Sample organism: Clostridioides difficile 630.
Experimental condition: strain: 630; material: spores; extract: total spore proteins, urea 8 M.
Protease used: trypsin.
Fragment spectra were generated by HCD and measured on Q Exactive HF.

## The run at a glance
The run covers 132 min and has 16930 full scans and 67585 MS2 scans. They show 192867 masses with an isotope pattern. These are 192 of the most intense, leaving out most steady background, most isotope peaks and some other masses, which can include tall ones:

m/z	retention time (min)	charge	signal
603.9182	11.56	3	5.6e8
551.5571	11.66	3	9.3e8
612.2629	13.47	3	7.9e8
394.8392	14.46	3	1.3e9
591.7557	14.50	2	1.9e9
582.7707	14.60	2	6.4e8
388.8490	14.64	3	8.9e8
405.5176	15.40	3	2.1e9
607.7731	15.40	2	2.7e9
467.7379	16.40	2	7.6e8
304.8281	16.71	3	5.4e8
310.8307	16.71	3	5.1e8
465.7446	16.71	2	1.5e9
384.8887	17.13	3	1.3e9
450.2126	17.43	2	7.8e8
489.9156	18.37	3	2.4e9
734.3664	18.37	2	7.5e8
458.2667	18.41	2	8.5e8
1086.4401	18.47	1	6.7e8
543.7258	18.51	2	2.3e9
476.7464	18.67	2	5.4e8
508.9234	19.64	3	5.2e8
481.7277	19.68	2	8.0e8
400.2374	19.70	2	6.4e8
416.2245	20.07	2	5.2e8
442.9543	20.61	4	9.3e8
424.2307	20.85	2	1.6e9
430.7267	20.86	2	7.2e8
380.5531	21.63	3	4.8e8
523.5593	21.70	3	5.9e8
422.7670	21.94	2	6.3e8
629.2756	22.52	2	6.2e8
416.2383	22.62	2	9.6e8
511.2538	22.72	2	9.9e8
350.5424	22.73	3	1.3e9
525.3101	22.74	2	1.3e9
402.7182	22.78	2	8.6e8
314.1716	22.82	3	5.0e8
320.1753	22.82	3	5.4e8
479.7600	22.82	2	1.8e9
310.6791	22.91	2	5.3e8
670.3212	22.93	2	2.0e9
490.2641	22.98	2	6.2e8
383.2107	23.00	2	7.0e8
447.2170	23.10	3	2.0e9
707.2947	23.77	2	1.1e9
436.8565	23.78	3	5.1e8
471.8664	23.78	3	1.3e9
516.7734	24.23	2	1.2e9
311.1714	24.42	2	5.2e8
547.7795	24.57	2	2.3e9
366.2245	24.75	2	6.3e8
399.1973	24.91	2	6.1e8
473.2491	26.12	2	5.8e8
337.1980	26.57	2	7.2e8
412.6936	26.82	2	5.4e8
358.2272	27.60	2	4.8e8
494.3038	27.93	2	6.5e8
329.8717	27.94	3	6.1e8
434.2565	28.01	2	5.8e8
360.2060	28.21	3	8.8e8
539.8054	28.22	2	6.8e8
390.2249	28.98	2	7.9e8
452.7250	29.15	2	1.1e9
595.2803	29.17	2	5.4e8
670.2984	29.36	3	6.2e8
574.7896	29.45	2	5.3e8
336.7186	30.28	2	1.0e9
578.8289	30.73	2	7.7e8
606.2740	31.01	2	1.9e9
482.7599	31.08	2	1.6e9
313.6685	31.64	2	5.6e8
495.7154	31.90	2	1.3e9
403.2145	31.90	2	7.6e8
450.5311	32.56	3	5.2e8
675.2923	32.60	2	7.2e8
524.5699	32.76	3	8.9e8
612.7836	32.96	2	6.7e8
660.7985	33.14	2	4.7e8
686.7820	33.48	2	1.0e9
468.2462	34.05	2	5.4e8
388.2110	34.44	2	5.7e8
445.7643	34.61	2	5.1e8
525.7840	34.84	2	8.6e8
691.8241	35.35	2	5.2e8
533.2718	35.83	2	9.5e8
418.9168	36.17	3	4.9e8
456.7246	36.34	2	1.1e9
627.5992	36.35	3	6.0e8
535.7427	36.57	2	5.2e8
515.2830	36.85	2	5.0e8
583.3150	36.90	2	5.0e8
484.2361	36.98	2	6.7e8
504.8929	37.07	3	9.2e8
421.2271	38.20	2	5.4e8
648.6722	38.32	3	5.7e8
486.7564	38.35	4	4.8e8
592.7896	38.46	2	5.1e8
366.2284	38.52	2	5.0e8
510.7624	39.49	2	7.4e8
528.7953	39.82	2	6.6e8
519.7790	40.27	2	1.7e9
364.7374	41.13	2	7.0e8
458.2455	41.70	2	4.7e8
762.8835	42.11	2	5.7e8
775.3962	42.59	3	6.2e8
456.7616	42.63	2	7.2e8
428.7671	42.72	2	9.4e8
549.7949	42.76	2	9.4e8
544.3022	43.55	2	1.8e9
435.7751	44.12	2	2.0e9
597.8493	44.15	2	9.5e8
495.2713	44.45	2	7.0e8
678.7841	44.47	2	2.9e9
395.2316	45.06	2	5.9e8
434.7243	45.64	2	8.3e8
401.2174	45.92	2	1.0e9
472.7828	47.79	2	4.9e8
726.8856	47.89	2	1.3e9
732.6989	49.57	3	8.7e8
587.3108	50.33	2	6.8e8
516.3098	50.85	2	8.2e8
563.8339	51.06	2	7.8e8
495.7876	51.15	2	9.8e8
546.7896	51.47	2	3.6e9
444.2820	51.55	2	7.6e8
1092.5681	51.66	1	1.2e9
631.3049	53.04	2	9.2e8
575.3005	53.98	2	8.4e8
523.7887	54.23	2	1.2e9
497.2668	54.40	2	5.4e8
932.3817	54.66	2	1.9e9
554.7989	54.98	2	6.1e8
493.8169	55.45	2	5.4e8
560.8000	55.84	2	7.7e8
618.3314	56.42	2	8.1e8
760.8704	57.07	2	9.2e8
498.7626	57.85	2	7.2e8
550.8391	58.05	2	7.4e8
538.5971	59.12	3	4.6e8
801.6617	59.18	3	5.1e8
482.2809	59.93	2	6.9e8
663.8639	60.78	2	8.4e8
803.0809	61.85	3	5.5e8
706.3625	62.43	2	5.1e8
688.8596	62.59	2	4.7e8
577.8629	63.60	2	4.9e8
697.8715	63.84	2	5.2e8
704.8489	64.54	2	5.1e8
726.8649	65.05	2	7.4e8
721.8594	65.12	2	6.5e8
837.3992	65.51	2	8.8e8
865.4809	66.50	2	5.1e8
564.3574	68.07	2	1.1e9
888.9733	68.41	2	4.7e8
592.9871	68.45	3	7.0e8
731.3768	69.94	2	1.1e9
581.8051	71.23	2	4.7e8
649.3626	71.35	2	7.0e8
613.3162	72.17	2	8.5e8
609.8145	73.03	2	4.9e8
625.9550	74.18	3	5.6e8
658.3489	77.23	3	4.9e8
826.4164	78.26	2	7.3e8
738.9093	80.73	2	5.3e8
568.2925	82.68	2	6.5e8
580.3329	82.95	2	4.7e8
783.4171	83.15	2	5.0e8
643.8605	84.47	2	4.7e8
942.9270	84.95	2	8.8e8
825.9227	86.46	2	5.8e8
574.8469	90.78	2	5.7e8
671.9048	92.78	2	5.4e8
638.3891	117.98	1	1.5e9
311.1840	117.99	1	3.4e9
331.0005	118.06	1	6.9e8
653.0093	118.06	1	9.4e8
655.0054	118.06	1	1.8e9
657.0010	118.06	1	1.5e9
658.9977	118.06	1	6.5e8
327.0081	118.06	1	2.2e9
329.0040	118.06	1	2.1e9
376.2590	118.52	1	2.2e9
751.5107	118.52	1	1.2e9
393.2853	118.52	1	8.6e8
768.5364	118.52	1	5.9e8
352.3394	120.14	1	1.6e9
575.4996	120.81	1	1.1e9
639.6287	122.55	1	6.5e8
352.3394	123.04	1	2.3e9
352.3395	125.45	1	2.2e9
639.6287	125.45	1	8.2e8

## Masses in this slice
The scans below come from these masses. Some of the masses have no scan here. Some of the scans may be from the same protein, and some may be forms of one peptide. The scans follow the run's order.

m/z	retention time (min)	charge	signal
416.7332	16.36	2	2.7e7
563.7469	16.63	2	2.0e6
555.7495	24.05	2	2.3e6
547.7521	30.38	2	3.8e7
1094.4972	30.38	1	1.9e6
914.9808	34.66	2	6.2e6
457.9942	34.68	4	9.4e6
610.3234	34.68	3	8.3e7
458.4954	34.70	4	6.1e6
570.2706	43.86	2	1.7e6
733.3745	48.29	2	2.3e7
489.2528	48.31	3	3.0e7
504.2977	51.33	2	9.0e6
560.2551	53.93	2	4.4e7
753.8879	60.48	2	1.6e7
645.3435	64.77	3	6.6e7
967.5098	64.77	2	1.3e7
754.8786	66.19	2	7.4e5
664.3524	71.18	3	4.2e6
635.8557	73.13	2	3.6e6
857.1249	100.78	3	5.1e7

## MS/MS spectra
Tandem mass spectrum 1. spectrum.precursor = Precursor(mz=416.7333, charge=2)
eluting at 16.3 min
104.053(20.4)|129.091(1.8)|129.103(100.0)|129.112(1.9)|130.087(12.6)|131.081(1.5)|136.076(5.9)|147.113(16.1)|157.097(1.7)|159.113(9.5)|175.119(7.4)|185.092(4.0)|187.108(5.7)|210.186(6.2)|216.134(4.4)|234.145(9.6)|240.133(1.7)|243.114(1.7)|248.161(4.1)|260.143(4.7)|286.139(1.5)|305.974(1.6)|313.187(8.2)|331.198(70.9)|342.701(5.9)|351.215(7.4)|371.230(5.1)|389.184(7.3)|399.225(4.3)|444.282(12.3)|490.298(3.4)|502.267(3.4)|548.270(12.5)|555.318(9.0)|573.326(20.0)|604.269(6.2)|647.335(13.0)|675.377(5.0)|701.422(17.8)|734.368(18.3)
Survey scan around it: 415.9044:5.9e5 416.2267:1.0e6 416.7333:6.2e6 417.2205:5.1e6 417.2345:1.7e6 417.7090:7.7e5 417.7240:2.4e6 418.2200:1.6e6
Matched peaks:
| m/z | ion |
|---|---|
| 147.113 | y1 |
| 234.145 | y2 |
| 331.198 | y3 |
| 444.282 | y4 |
| 573.326 | y5 |
| 701.422 | y6 |
| 351.215 | y6^2+ |
| 260.143 | b2 |
| 389.184 | b3 |
| 502.267 | b4 |
| 129.103 | y1-18 |
| 130.087 | y1-17 |
| 216.134 | y2-18 |
| 313.187 | y3-18 |
| 555.318 | y5-18 |
| 342.701 | y6-17^2+ |
| 243.114 | b2-17 |
| 157.097 | PS-28 internal |
| 185.092 | PS internal |
| 371.230 | KEI internal |
| 104.053 | M immonium |
Best hit: MKEIPSK
Reliability: confident
Source protein: Glutamine--fructose-6-phosphate aminotransferase [isomerizing] (glmS, Q18CK9)

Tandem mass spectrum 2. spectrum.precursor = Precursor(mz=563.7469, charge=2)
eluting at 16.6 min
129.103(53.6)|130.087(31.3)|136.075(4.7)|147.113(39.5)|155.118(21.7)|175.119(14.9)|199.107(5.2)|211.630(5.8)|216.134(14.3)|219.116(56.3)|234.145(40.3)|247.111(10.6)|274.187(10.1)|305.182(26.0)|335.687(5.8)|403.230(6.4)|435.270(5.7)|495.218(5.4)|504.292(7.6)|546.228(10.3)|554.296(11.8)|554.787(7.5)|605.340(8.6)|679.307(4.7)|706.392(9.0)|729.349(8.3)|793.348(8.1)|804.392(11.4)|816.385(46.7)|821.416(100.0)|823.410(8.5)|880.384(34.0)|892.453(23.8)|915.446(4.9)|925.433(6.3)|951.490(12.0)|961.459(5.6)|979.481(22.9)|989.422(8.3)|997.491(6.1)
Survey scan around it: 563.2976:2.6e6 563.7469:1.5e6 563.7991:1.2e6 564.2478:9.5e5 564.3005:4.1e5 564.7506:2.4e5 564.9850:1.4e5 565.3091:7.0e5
Matched peaks:
| m/z | ion |
|---|---|
| 175.119 | y1 |
| 274.187 | y2 |
| 403.230 | y3 |
| 679.307 | y5 |
| 793.348 | y6 |
| 880.384 | y7 |
| 247.111 | b2 |
| 729.349 | y6-64 |
| 816.385 | y7-64 |
| 219.116 | a2 |
Best hit: M[Oxidation]VSNM[Oxidation]EEVR
Reliability: confident
Source protein: Glutamine--fructose-6-phosphate aminotransferase [isomerizing] (glmS, Q18CK9)

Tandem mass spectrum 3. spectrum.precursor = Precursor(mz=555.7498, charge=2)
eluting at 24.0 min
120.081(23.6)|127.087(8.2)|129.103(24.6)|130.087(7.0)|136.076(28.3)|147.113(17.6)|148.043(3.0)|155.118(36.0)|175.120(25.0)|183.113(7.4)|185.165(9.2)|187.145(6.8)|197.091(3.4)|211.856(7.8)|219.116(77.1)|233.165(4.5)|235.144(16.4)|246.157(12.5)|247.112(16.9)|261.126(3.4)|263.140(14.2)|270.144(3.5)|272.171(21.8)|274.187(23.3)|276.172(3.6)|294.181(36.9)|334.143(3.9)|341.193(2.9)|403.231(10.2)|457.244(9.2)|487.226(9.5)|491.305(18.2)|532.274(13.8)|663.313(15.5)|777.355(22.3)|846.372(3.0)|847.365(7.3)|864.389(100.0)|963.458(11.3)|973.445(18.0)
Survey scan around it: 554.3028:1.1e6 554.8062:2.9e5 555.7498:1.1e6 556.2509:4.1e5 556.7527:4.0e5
Against scan 2, this peptide measures about 15.99 Da lighter. The peaks in common include scan 2's b2, y1, y2 and y3. Shifted by that mass: that scan's y5 to 663.313, y6 to 777.355, y7 to 864.389.
Matched peaks:
| m/z | ion |
|---|---|
| 175.120 | y1 |
| 274.187 | y2 |
| 403.231 | y3 |
| 532.274 | y4 |
| 663.313 | y5 |
| 777.355 | y6 |
| 864.389 | y7 |
| 963.458 | y8 |
| 247.112 | b2 |
| 334.143 | b3 |
| 846.372 | y7-18 |
| 847.365 | y7-17 |
| 183.113 | b2-64 |
| 270.144 | b3-64 |
| 219.116 | a2 |
Best hit: M[Oxidation]VSNMEEVR
Reliability: confident
Source protein: Glutamine--fructose-6-phosphate aminotransferase [isomerizing] (glmS, Q18CK9)

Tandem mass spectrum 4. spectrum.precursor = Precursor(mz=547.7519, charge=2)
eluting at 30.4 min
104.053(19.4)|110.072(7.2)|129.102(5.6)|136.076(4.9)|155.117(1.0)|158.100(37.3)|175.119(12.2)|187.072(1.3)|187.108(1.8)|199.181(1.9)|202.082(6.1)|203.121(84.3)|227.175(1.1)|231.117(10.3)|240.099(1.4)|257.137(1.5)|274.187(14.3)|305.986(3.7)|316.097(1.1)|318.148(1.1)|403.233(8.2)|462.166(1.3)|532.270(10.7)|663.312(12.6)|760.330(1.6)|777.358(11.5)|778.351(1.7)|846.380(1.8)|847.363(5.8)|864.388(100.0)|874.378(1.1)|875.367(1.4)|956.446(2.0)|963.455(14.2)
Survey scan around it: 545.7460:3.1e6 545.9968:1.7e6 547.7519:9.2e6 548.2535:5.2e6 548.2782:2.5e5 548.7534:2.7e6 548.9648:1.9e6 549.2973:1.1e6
Compared with scan 3, the neutral mass is about 16.00 Da lighter. Shared peaks include that scan's y1, y2, y3, y4, y5, y6, y7 and y8. Moved by the same mass: scan 3's b2 to 231.117, b3 to 318.148.
Matched peaks:
| m/z | ion |
|---|---|
| 175.119 | y1 |
| 274.187 | y2 |
| 403.233 | y3 |
| 532.270 | y4 |
| 663.312 | y5 |
| 777.358 | y6 |
| 864.388 | y7 |
| 963.455 | y8 |
| 231.117 | b2 |
| 318.148 | b3 |
| 760.330 | y6-17 |
| 846.380 | y7-18 |
| 847.363 | y7-17 |
| 203.121 | a2 |
| 187.108 | VS internal |
| 202.082 | SN internal |
| 462.166 | SNME internal |
| 104.053 | M immonium |
Best hit: MVSNMEEVR
Reliability: confident
Source protein: Glutamine--fructose-6-phosphate aminotransferase [isomerizing] (glmS, Q18CK9)

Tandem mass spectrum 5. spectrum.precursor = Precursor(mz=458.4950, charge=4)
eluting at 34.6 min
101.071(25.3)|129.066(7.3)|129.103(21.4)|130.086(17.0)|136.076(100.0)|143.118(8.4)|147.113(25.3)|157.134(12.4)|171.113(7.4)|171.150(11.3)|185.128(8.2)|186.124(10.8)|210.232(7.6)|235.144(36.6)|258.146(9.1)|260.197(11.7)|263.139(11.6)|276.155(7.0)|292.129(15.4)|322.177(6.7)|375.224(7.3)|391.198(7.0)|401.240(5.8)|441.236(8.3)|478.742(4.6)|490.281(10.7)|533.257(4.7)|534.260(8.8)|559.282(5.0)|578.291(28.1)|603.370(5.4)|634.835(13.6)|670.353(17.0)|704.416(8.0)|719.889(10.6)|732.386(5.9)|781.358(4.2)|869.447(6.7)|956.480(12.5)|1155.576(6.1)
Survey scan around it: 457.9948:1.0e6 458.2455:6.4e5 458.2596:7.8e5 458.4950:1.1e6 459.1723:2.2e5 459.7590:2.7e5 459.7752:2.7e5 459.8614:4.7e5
Matched peaks:
| m/z | ion |
|---|---|
| 147.113 | y1 |
| 276.155 | y2 |
| 375.224 | y3 |
| 732.386 | y6 |
| 869.447 | y7 |
| 956.480 | y8 |
| 478.742 | y8^2+ |
| 1155.576 | y10 |
| 578.291 | y10^2+ |
| 634.835 | y11^2+ |
| 719.889 | y13^2+ |
| 129.066 | b2 |
| 292.129 | b3 |
| 391.198 | b4 |
| 670.353 | b13^2+ |
| 129.103 | y1-18 |
| 130.086 | y1-17 |
| 258.146 | y2-18 |
| 534.260 | y9-17^2+ |
| 101.071 | a2 |
| 143.118 | VA-28 internal |
| 157.134 | AI-28 internal |
| 171.113 | VA internal |
| 185.128 | AI internal |
| 235.144 | YV-28 internal |
| 263.139 | YV internal |
| 136.076 | Y immonium |
Best hit: GAYVVAIAQSHNKDVEK at M+2
Reliability: confident
Source protein: Glutamine--fructose-6-phosphate aminotransferase [isomerizing] (glmS, Q18CK9)

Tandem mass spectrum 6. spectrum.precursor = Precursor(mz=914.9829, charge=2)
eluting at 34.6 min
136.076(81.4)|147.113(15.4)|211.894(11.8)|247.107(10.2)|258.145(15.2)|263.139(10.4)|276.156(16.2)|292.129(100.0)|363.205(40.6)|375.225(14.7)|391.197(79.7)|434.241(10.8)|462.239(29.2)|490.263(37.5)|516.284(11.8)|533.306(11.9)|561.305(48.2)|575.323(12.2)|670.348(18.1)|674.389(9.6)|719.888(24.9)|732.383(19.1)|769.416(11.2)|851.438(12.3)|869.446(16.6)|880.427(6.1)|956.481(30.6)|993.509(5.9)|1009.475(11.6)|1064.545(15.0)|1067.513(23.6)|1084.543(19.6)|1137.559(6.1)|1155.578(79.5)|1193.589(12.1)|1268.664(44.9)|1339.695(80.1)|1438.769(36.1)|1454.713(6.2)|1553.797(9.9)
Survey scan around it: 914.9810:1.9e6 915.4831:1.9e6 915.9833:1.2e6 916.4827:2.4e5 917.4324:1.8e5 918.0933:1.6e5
Matched peaks:
| m/z | ion |
|---|---|
| 147.113 | y1 |
| 276.156 | y2 |
| 375.225 | y3 |
| 732.383 | y6 |
| 869.446 | y7 |
| 956.481 | y8 |
| 1084.543 | y9 |
| 1155.578 | y10 |
| 1268.664 | y11 |
| 1438.769 | y13 |
| 719.888 | y13^2+ |
| 769.416 | y14^2+ |
| 292.129 | b3 |
| 391.197 | b4 |
| 490.263 | b5 |
| 561.305 | b6 |
| 674.389 | b7 |
| 1339.695 | b13 |
| 1553.797 | b15 |
| 258.145 | y2-18 |
| 851.438 | y7-18 |
| 1067.513 | y9-17 |
| 1137.559 | y10-18 |
| 1193.589 | b12-18 |
| 363.205 | a4 |
| 533.306 | a6 |
| 263.139 | YV internal |
| 136.076 | Y immonium |
Best hit: GAYVVAIAQSHNKDVEK
Reliability: confident
Source protein: Glutamine--fructose-6-phosphate aminotransferase [isomerizing] (glmS, Q18CK9)

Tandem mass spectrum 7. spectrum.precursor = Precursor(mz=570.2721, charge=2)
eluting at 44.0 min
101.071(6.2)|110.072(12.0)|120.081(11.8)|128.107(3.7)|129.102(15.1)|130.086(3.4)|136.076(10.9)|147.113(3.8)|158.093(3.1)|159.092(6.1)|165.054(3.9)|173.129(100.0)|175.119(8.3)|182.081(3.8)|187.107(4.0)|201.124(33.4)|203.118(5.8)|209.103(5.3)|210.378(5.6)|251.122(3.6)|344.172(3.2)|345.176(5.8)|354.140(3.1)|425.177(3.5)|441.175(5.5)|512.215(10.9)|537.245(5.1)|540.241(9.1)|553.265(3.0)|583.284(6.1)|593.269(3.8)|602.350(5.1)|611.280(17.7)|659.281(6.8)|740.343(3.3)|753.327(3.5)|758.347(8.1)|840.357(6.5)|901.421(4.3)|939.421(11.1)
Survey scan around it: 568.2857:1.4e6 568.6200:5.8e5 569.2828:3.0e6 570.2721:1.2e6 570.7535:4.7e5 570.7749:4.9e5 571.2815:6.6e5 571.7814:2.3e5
Matched peaks:
| m/z | ion |
|---|---|
| 182.081 | y1 |
| 537.245 | y4 |
| 753.327 | y6 |
| 840.357 | y7 |
| 939.421 | y8 |
| 201.124 | b2 |
| 173.129 | a2 |
| 187.107 | VS internal |
| 209.103 | HA internal |
| 354.140 | SEH internal |
| 425.177 | SEHA internal |
| 441.175 | SSEH internal |
| 110.072 | H immonium |
| 120.081 | F immonium |
| 136.076 | Y immonium |
Best hit: TVVSSEHAFY
Reliability: confident
Source protein: Glutamine--fructose-6-phosphate aminotransferase [isomerizing] (glmS, Q18CK9)

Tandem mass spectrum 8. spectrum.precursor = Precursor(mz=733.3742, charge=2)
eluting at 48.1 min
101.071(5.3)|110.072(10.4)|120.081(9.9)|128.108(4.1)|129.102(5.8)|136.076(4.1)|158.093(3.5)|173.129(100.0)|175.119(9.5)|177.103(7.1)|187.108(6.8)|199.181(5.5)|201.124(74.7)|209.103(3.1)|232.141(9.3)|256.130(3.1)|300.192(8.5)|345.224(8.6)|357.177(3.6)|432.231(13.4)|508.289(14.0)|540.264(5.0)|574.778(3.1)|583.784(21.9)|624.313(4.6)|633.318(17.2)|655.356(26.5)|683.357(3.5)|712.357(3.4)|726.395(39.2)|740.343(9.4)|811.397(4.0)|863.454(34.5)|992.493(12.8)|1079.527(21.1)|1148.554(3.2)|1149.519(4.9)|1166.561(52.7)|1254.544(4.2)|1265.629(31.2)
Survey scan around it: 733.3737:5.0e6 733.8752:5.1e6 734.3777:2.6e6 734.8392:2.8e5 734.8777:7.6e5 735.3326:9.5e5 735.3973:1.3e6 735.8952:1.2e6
Against scan 7, this peptide measures about 326.20 Da heavier. The peaks in common include scan 7's b2. Shifted by that mass: that scan's y1 to 508.289 (y4 here), y4 to 863.454 (y7 here), y6 to 1079.527 (y9 here), y7 to 1166.561 (y10 here), y8 to 1265.629 (y11 here).
Matched peaks:
| m/z | ion |
|---|---|
| 175.119 | y1 |
| 232.141 | y2 |
| 345.224 | y3 |
| 508.289 | y4 |
| 655.356 | y5 |
| 726.395 | y6 |
| 863.454 | y7 |
| 432.231 | y7^2+ |
| 992.493 | y8 |
| 1079.527 | y9 |
| 540.264 | y9^2+ |
| 1166.561 | y10 |
| 583.784 | y10^2+ |
| 1265.629 | y11 |
| 633.318 | y11^2+ |
| 201.124 | b2 |
| 300.192 | b3 |
| 811.397 | b8 |
| 158.093 | y1-17 |
| 1148.554 | y10-18 |
| 574.778 | y10-18^2+ |
| 624.313 | y11-18^2+ |
| 173.129 | a2 |
| 187.108 | VS internal |
| 209.103 | HA internal |
| 110.072 | H immonium |
| 120.081 | F immonium |
| 136.076 | Y immonium |
Best hit: TVVSSEHAFYLGR
Reliability: confident
Source protein: Glutamine--fructose-6-phosphate aminotransferase [isomerizing] (glmS, Q18CK9)

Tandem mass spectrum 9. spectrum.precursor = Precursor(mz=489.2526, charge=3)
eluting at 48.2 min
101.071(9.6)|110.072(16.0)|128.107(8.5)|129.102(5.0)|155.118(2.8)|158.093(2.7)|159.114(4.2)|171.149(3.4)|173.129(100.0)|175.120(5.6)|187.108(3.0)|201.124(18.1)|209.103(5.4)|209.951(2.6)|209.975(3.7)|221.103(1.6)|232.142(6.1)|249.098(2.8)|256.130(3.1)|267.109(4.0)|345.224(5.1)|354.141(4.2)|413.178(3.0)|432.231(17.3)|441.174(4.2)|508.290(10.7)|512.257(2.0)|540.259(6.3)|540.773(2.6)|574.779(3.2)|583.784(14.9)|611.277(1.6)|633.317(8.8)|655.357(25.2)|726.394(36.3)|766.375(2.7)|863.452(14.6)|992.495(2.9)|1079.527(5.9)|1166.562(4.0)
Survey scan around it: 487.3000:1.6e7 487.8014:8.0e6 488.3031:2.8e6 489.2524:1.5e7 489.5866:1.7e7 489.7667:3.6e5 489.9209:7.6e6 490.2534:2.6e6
Same neutral mass as scan 8, in a different charge state and at about the same time. Shared peaks include scan 8's y6, y7, y7^2+, y8, y9, y10, y10^2+ and y11^2+.
Matched peaks:
| m/z | ion |
|---|---|
| 175.120 | y1 |
| 232.142 | y2 |
| 345.224 | y3 |
| 508.290 | y4 |
| 655.357 | y5 |
| 726.394 | y6 |
| 863.452 | y7 |
| 432.231 | y7^2+ |
| 992.495 | y8 |
| 1079.527 | y9 |
| 1166.562 | y10 |
| 583.784 | y10^2+ |
| 633.317 | y11^2+ |
| 201.124 | b2 |
| 158.093 | y1-17 |
| 574.779 | y10-18^2+ |
| 173.129 | a2 |
| 159.114 | VS-28 internal |
| 187.108 | VS internal |
| 209.103 | HA internal |
| 249.098 | EH-18 internal |
| 267.109 | EH internal |
| 354.141 | SEH internal |
| 441.174 | SSEH internal |
| 110.072 | H immonium |
Best hit: TVVSSEHAFYLGR
Reliability: confident
Source protein: Glutamine--fructose-6-phosphate aminotransferase [isomerizing] (glmS, Q18CK9)

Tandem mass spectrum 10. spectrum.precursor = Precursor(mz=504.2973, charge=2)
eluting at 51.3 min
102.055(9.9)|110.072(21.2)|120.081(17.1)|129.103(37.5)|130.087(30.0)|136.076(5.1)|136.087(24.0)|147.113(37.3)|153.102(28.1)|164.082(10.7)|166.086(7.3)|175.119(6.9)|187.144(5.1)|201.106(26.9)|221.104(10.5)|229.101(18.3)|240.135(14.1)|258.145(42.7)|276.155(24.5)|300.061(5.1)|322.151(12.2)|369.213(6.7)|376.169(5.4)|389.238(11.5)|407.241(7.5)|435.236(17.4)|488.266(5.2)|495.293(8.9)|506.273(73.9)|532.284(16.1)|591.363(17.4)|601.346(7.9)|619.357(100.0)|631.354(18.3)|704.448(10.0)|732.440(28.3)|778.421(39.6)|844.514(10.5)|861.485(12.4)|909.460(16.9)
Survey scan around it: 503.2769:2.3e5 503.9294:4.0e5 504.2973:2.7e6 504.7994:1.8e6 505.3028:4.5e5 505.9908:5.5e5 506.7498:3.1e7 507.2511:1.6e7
Matched peaks:
| m/z | ion |
|---|---|
| 147.113 | y1 |
| 276.155 | y2 |
| 389.238 | y3 |
| 844.514 | y8 |
| 164.082 | b1 |
| 221.104 | b2 |
| 322.151 | b3 |
| 435.236 | b4 |
| 506.273 | b5 |
| 619.357 | b6 |
| 732.440 | b7 |
| 861.485 | b8 |
| 129.103 | y1-18 |
| 130.087 | y1-17 |
| 258.145 | y2-18 |
| 488.266 | b5-18 |
| 601.346 | b6-18 |
| 136.087 | a1 |
| 407.241 | a4 |
| 591.363 | a6 |
| 704.448 | a7 |
| 495.293 | parent-18^2+ |
| 102.055 | E immonium |
| 110.072 | H immonium |
Best hit: [Delta:H(2)C(2)]-HGTIALIEK
Reliability: fairly confident
Source protein: Glutamine--fructose-6-phosphate aminotransferase [isomerizing] (glmS, Q18CK9)

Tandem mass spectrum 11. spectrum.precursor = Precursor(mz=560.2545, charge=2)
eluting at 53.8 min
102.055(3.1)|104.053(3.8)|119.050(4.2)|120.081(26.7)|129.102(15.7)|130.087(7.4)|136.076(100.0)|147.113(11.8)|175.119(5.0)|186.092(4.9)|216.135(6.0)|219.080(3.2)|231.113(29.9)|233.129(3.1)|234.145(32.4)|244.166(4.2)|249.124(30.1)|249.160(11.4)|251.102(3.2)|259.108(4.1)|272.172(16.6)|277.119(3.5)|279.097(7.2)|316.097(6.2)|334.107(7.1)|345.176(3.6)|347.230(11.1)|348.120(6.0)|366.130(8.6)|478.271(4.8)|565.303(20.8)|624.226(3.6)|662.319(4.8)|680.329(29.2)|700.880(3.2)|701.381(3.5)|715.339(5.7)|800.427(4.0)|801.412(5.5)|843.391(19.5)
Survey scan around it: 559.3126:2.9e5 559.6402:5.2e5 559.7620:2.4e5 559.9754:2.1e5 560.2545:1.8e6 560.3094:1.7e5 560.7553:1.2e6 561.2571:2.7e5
Matched peaks:
| m/z | ion |
|---|---|
| 147.113 | y1 |
| 234.145 | y2 |
| 347.230 | y3 |
| 478.271 | y4 |
| 565.303 | y5 |
| 680.329 | y6 |
| 843.391 | y7 |
| 277.119 | b2 |
| 129.102 | y1-18 |
| 130.087 | y1-17 |
| 216.135 | y2-18 |
| 662.319 | y6-18 |
| 259.108 | b2-18 |
| 624.226 | b5-18 |
| 102.055 | a1 |
| 249.124 | a2 |
| 219.080 | SM internal |
| 251.102 | YD-28 internal |
| 279.097 | YD internal |
| 316.097 | DSM-18 internal |
| 334.107 | DSM internal |
| 348.120 | YDS-18 internal |
| 366.130 | YDS internal |
| 104.053 | M immonium |
| 120.081 | F immonium |
| 136.076 | Y immonium |
Best hit: EFYDSMISK
Reliability: confident
Source protein: Glutamine--fructose-6-phosphate aminotransferase [isomerizing] (glmS, Q18CK9)

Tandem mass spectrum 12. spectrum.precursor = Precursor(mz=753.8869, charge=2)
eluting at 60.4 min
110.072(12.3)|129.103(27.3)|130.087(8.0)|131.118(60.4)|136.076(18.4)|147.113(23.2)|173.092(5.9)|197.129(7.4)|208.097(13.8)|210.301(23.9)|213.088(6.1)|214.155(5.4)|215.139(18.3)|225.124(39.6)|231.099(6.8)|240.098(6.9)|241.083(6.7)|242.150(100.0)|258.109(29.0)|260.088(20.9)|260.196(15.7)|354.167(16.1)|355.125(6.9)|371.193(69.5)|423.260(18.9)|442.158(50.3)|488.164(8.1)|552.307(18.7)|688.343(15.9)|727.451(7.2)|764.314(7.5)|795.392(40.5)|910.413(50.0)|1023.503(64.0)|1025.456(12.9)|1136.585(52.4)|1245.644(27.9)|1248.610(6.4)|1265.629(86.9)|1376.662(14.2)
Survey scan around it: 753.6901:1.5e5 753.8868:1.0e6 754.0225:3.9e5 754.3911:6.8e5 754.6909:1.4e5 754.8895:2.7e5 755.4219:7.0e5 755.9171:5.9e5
Matched peaks:
| m/z | ion |
|---|---|
| 147.113 | y1 |
| 260.196 | y2 |
| 423.260 | y3 |
| 552.307 | y4 |
| 795.392 | y6 |
| 910.413 | y7 |
| 1023.503 | y8 |
| 1136.585 | y9 |
| 1265.629 | y10 |
| 242.150 | b2 |
| 371.193 | b3 |
| 129.103 | y1-18 |
| 130.087 | y1-17 |
| 1248.610 | y10-17 |
| 1376.662 | y11-17 |
| 688.343 | y11-18^2+ |
| 225.124 | b2-17 |
| 354.167 | b3-17 |
| 214.155 | a2 |
| 240.098 | QE-18 internal |
| 258.109 | QE internal |
| 488.164 | DNEE internal |
| 136.076 | Y immonium |
Best hit: IQEILDNEEYIK
Reliability: confident
Source protein: Glutamine--fructose-6-phosphate aminotransferase [isomerizing] (glmS, Q18CK9)

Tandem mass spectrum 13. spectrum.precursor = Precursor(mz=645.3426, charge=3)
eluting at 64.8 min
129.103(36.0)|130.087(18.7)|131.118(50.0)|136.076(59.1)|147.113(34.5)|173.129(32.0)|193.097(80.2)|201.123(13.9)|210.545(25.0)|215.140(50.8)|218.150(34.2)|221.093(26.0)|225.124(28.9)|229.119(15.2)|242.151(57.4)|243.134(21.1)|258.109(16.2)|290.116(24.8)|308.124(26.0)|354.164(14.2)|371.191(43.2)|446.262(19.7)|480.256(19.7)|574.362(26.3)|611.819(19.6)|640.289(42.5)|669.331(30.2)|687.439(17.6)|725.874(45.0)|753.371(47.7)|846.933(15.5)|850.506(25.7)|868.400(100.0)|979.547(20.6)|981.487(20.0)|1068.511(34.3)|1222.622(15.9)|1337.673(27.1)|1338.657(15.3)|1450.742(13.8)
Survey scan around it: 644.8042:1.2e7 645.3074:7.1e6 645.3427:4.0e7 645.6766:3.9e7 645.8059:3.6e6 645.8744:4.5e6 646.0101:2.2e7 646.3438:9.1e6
Relative to scan 12, the neutral mass is about 427.25 Da heavier. The peaks in common include that scan's b2, b3 and y1. Shifted by that mass: that scan's y2 to 687.439 (y6 here), y3 to 850.506 (y7 here), y4 to 979.547 (y8 here), y6 to 1222.622 (y10 here), y7 to 1337.673 (y11 here).
Matched peaks:
| m/z | ion |
|---|---|
| 147.113 | y1 |
| 218.150 | y2 |
| 446.262 | y4 |
| 574.362 | y5 |
| 687.439 | y6 |
| 850.506 | y7 |
| 979.547 | y8 |
| 1222.622 | y10 |
| 611.819 | y10^2+ |
| 1337.673 | y11 |
| 669.331 | y11^2+ |
| 1450.742 | y12 |
| 725.874 | y12^2+ |
| 846.933 | y14^2+ |
| 242.151 | b2 |
| 371.191 | b3 |
| 129.103 | y1-18 |
| 130.087 | y1-17 |
| 201.123 | y2-17 |
| 225.124 | b2-17 |
| 354.164 | b3-17 |
| 215.140 | EI-28 internal |
| 229.119 | LD internal |
| 243.134 | EI internal |
| 258.109 | QE internal |
| 136.076 | Y immonium |
Best hit: IQEILDNEEYIKEVAK
Reliability: confident
Source protein: Glutamine--fructose-6-phosphate aminotransferase [isomerizing] (glmS, Q18CK9)
Probably mixed in: GYSIDLC[Carbamidomethyl]AYAR (2+), giving b2 221.093, b3 308.124, y4 480.256, y5 640.289, y6 753.371, y7 868.400, y8 981.487, y9 1068.511

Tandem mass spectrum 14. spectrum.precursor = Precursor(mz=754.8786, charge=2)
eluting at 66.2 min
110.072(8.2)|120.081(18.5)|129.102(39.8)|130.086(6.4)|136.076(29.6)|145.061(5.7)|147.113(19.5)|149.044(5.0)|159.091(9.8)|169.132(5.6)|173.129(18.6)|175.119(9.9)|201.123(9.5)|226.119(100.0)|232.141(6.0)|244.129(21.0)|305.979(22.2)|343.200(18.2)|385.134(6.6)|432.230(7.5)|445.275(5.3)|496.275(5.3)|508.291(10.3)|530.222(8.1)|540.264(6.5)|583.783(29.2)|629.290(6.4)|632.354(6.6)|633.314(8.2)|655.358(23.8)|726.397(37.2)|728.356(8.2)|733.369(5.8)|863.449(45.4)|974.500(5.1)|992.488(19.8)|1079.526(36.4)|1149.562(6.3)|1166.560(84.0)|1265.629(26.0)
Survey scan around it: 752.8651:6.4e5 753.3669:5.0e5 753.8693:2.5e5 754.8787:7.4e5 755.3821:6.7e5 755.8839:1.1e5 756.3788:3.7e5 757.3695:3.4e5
Compared with scan 9, the neutral mass is about 43.01 Da heavier. The peaks in common include that scan's y6, y7, y7^2+, y8, y9, y10, y10^2+ and y11^2+. Moved by the same mass: that scan's b2 to 244.129.
Matched peaks:
| m/z | ion |
|---|---|
| 175.119 | y1 |
| 232.141 | y2 |
| 508.291 | y4 |
| 655.358 | y5 |
| 726.397 | y6 |
| 863.449 | y7 |
| 432.230 | y7^2+ |
| 992.488 | y8 |
| 1079.526 | y9 |
| 540.264 | y9^2+ |
| 1166.560 | y10 |
| 583.783 | y10^2+ |
| 1265.629 | y11 |
| 633.314 | y11^2+ |
| 145.061 | b1 |
| 244.129 | b2 |
| 343.200 | b3 |
| 226.119 | b2-18 |
| 110.072 | H immonium |
| 120.081 | F immonium |
| 136.076 | Y immonium |
Best hit: [Carbamyl]-TVVSSEHAFYLGR
Reliability: fairly confident
Source protein: Glutamine--fructose-6-phosphate aminotransferase [isomerizing] (glmS, Q18CK9)

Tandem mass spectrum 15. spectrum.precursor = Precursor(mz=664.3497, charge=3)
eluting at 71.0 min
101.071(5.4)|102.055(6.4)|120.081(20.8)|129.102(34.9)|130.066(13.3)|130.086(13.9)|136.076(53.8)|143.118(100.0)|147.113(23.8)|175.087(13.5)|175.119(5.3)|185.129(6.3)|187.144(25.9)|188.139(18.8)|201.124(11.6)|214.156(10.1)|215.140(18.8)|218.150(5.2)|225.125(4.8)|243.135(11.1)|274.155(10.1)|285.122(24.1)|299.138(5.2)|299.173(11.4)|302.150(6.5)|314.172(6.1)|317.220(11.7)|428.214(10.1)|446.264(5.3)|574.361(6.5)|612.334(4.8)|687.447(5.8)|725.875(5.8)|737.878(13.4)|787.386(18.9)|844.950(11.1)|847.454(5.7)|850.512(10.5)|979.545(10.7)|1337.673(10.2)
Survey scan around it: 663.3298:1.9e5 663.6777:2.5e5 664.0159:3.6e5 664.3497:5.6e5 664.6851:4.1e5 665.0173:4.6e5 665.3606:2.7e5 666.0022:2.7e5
Compared with scan 13, the neutral mass is about 57.02 Da heavier. The peaks in common include scan 13's y2, y4, y5, y6, y7, y8, y11 and y12^2+. Shifted by that mass: that scan's b2 to 299.173, b3 to 428.214.
Matched peaks:
| m/z | ion |
|---|---|
| 147.113 | y1 |
| 218.150 | y2 |
| 317.220 | y3 |
| 446.264 | y4 |
| 574.361 | y5 |
| 687.447 | y6 |
| 850.512 | y7 |
| 979.545 | y8 |
| 1337.673 | y11 |
| 725.875 | y12^2+ |
| 299.173 | b2 |
| 428.214 | b3 |
| 129.102 | y1-18 |
| 130.086 | y1-17 |
| 201.124 | y2-17 |
| 143.118 | a1 |
| 215.140 | EI-28 internal |
| 225.125 | EI-18 internal |
| 243.135 | EI internal |
| 101.071 | Q immonium |
| 102.055 | E immonium |
| 136.076 | Y immonium |
Best hit: [Carbamidomethyl]-IQEILDNEEYIKEVAK
Reliability: leaning
Source protein: Glutamine--fructose-6-phosphate aminotransferase [isomerizing] (glmS, Q18CK9), if the peptide is right

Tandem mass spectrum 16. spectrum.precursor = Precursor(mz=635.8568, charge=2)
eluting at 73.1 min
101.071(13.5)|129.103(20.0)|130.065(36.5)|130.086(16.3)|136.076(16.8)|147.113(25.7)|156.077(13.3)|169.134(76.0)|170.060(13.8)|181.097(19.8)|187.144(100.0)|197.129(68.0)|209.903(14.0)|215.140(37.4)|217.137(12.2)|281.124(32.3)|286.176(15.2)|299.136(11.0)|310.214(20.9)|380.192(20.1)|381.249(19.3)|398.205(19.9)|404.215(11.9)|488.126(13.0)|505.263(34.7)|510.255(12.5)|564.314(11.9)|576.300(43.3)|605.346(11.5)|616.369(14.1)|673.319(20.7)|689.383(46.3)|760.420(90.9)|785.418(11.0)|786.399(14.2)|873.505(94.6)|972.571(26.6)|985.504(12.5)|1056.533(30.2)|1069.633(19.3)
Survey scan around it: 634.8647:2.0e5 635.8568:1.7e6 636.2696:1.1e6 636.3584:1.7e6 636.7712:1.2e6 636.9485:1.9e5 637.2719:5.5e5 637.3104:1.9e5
Matched peaks:
| m/z | ion |
|---|---|
| 147.113 | y1 |
| 404.215 | y3 |
| 505.263 | y4 |
| 576.300 | y5 |
| 689.383 | y6 |
| 760.420 | y7 |
| 873.505 | y8 |
| 972.571 | y9 |
| 1069.633 | y10 |
| 299.136 | b3 |
| 398.205 | b4 |
| 129.103 | y1-18 |
| 130.086 | y1-17 |
| 281.124 | b3-18 |
| 380.192 | b4-18 |
| 564.314 | b6-18 |
| 169.134 | PV-28 internal |
| 197.129 | PV internal |
| 286.176 | IAT internal |
| 310.214 | PVI internal |
| 381.249 | PVIA internal |
| 101.071 | Q immonium |
Best hit: [Carbamyl]-GTPVIAIATQEK
Reliability: tentative
Source protein: Glutamine--fructose-6-phosphate aminotransferase [isomerizing] (glmS, Q18CK9), if the peptide is right

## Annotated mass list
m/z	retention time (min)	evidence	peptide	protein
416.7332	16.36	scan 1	MKEIPSK	glmS
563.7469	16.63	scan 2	M[Oxidation]VSNM[Oxidation]EEVR	glmS
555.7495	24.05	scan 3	M[Oxidation]VSNMEEVR	glmS
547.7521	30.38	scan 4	MVSNMEEVR	glmS
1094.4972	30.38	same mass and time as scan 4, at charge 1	MVSNMEEVR	glmS
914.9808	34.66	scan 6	GAYVVAIAQSHNKDVEK	glmS
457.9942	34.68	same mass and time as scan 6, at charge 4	GAYVVAIAQSHNKDVEK	glmS
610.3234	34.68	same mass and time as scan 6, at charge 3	GAYVVAIAQSHNKDVEK	glmS
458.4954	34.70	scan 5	GAYVVAIAQSHNKDVEK at M+2	glmS
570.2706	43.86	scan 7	TVVSSEHAFY	glmS
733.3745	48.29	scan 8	TVVSSEHAFYLGR	glmS
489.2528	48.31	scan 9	TVVSSEHAFYLGR	glmS
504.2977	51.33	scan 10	[Delta:H(2)C(2)]-HGTIALIEK	glmS
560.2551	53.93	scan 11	EFYDSMISK	glmS
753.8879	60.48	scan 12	IQEILDNEEYIK	glmS
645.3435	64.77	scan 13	IQEILDNEEYIKEVAK	glmS
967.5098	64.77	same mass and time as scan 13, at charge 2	IQEILDNEEYIKEVAK	glmS
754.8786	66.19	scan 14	[Carbamyl]-TVVSSEHAFYLGR	glmS
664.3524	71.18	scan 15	[Carbamidomethyl]-IQEILDNEEYIKEVAK (uncertain)	glmS, if the peptide is right
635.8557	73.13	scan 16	[Carbamyl]-GTPVIAIATQEK (uncertain)	glmS, if the peptide is right
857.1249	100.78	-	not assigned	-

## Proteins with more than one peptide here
- Scans 1, 2, 3, 4, 5, 6, 7, 8, 9, 10, 11, 12, 13 and 14: 9 peptides of Glutamine--fructose-6-phosphate aminotransferase [isomerizing] (glmS, Q18CK9). These scans cover residues 430-474, 506-514, 531-539 and 542-558 of its 610 residues. Scans 15 and 16 may belong here too.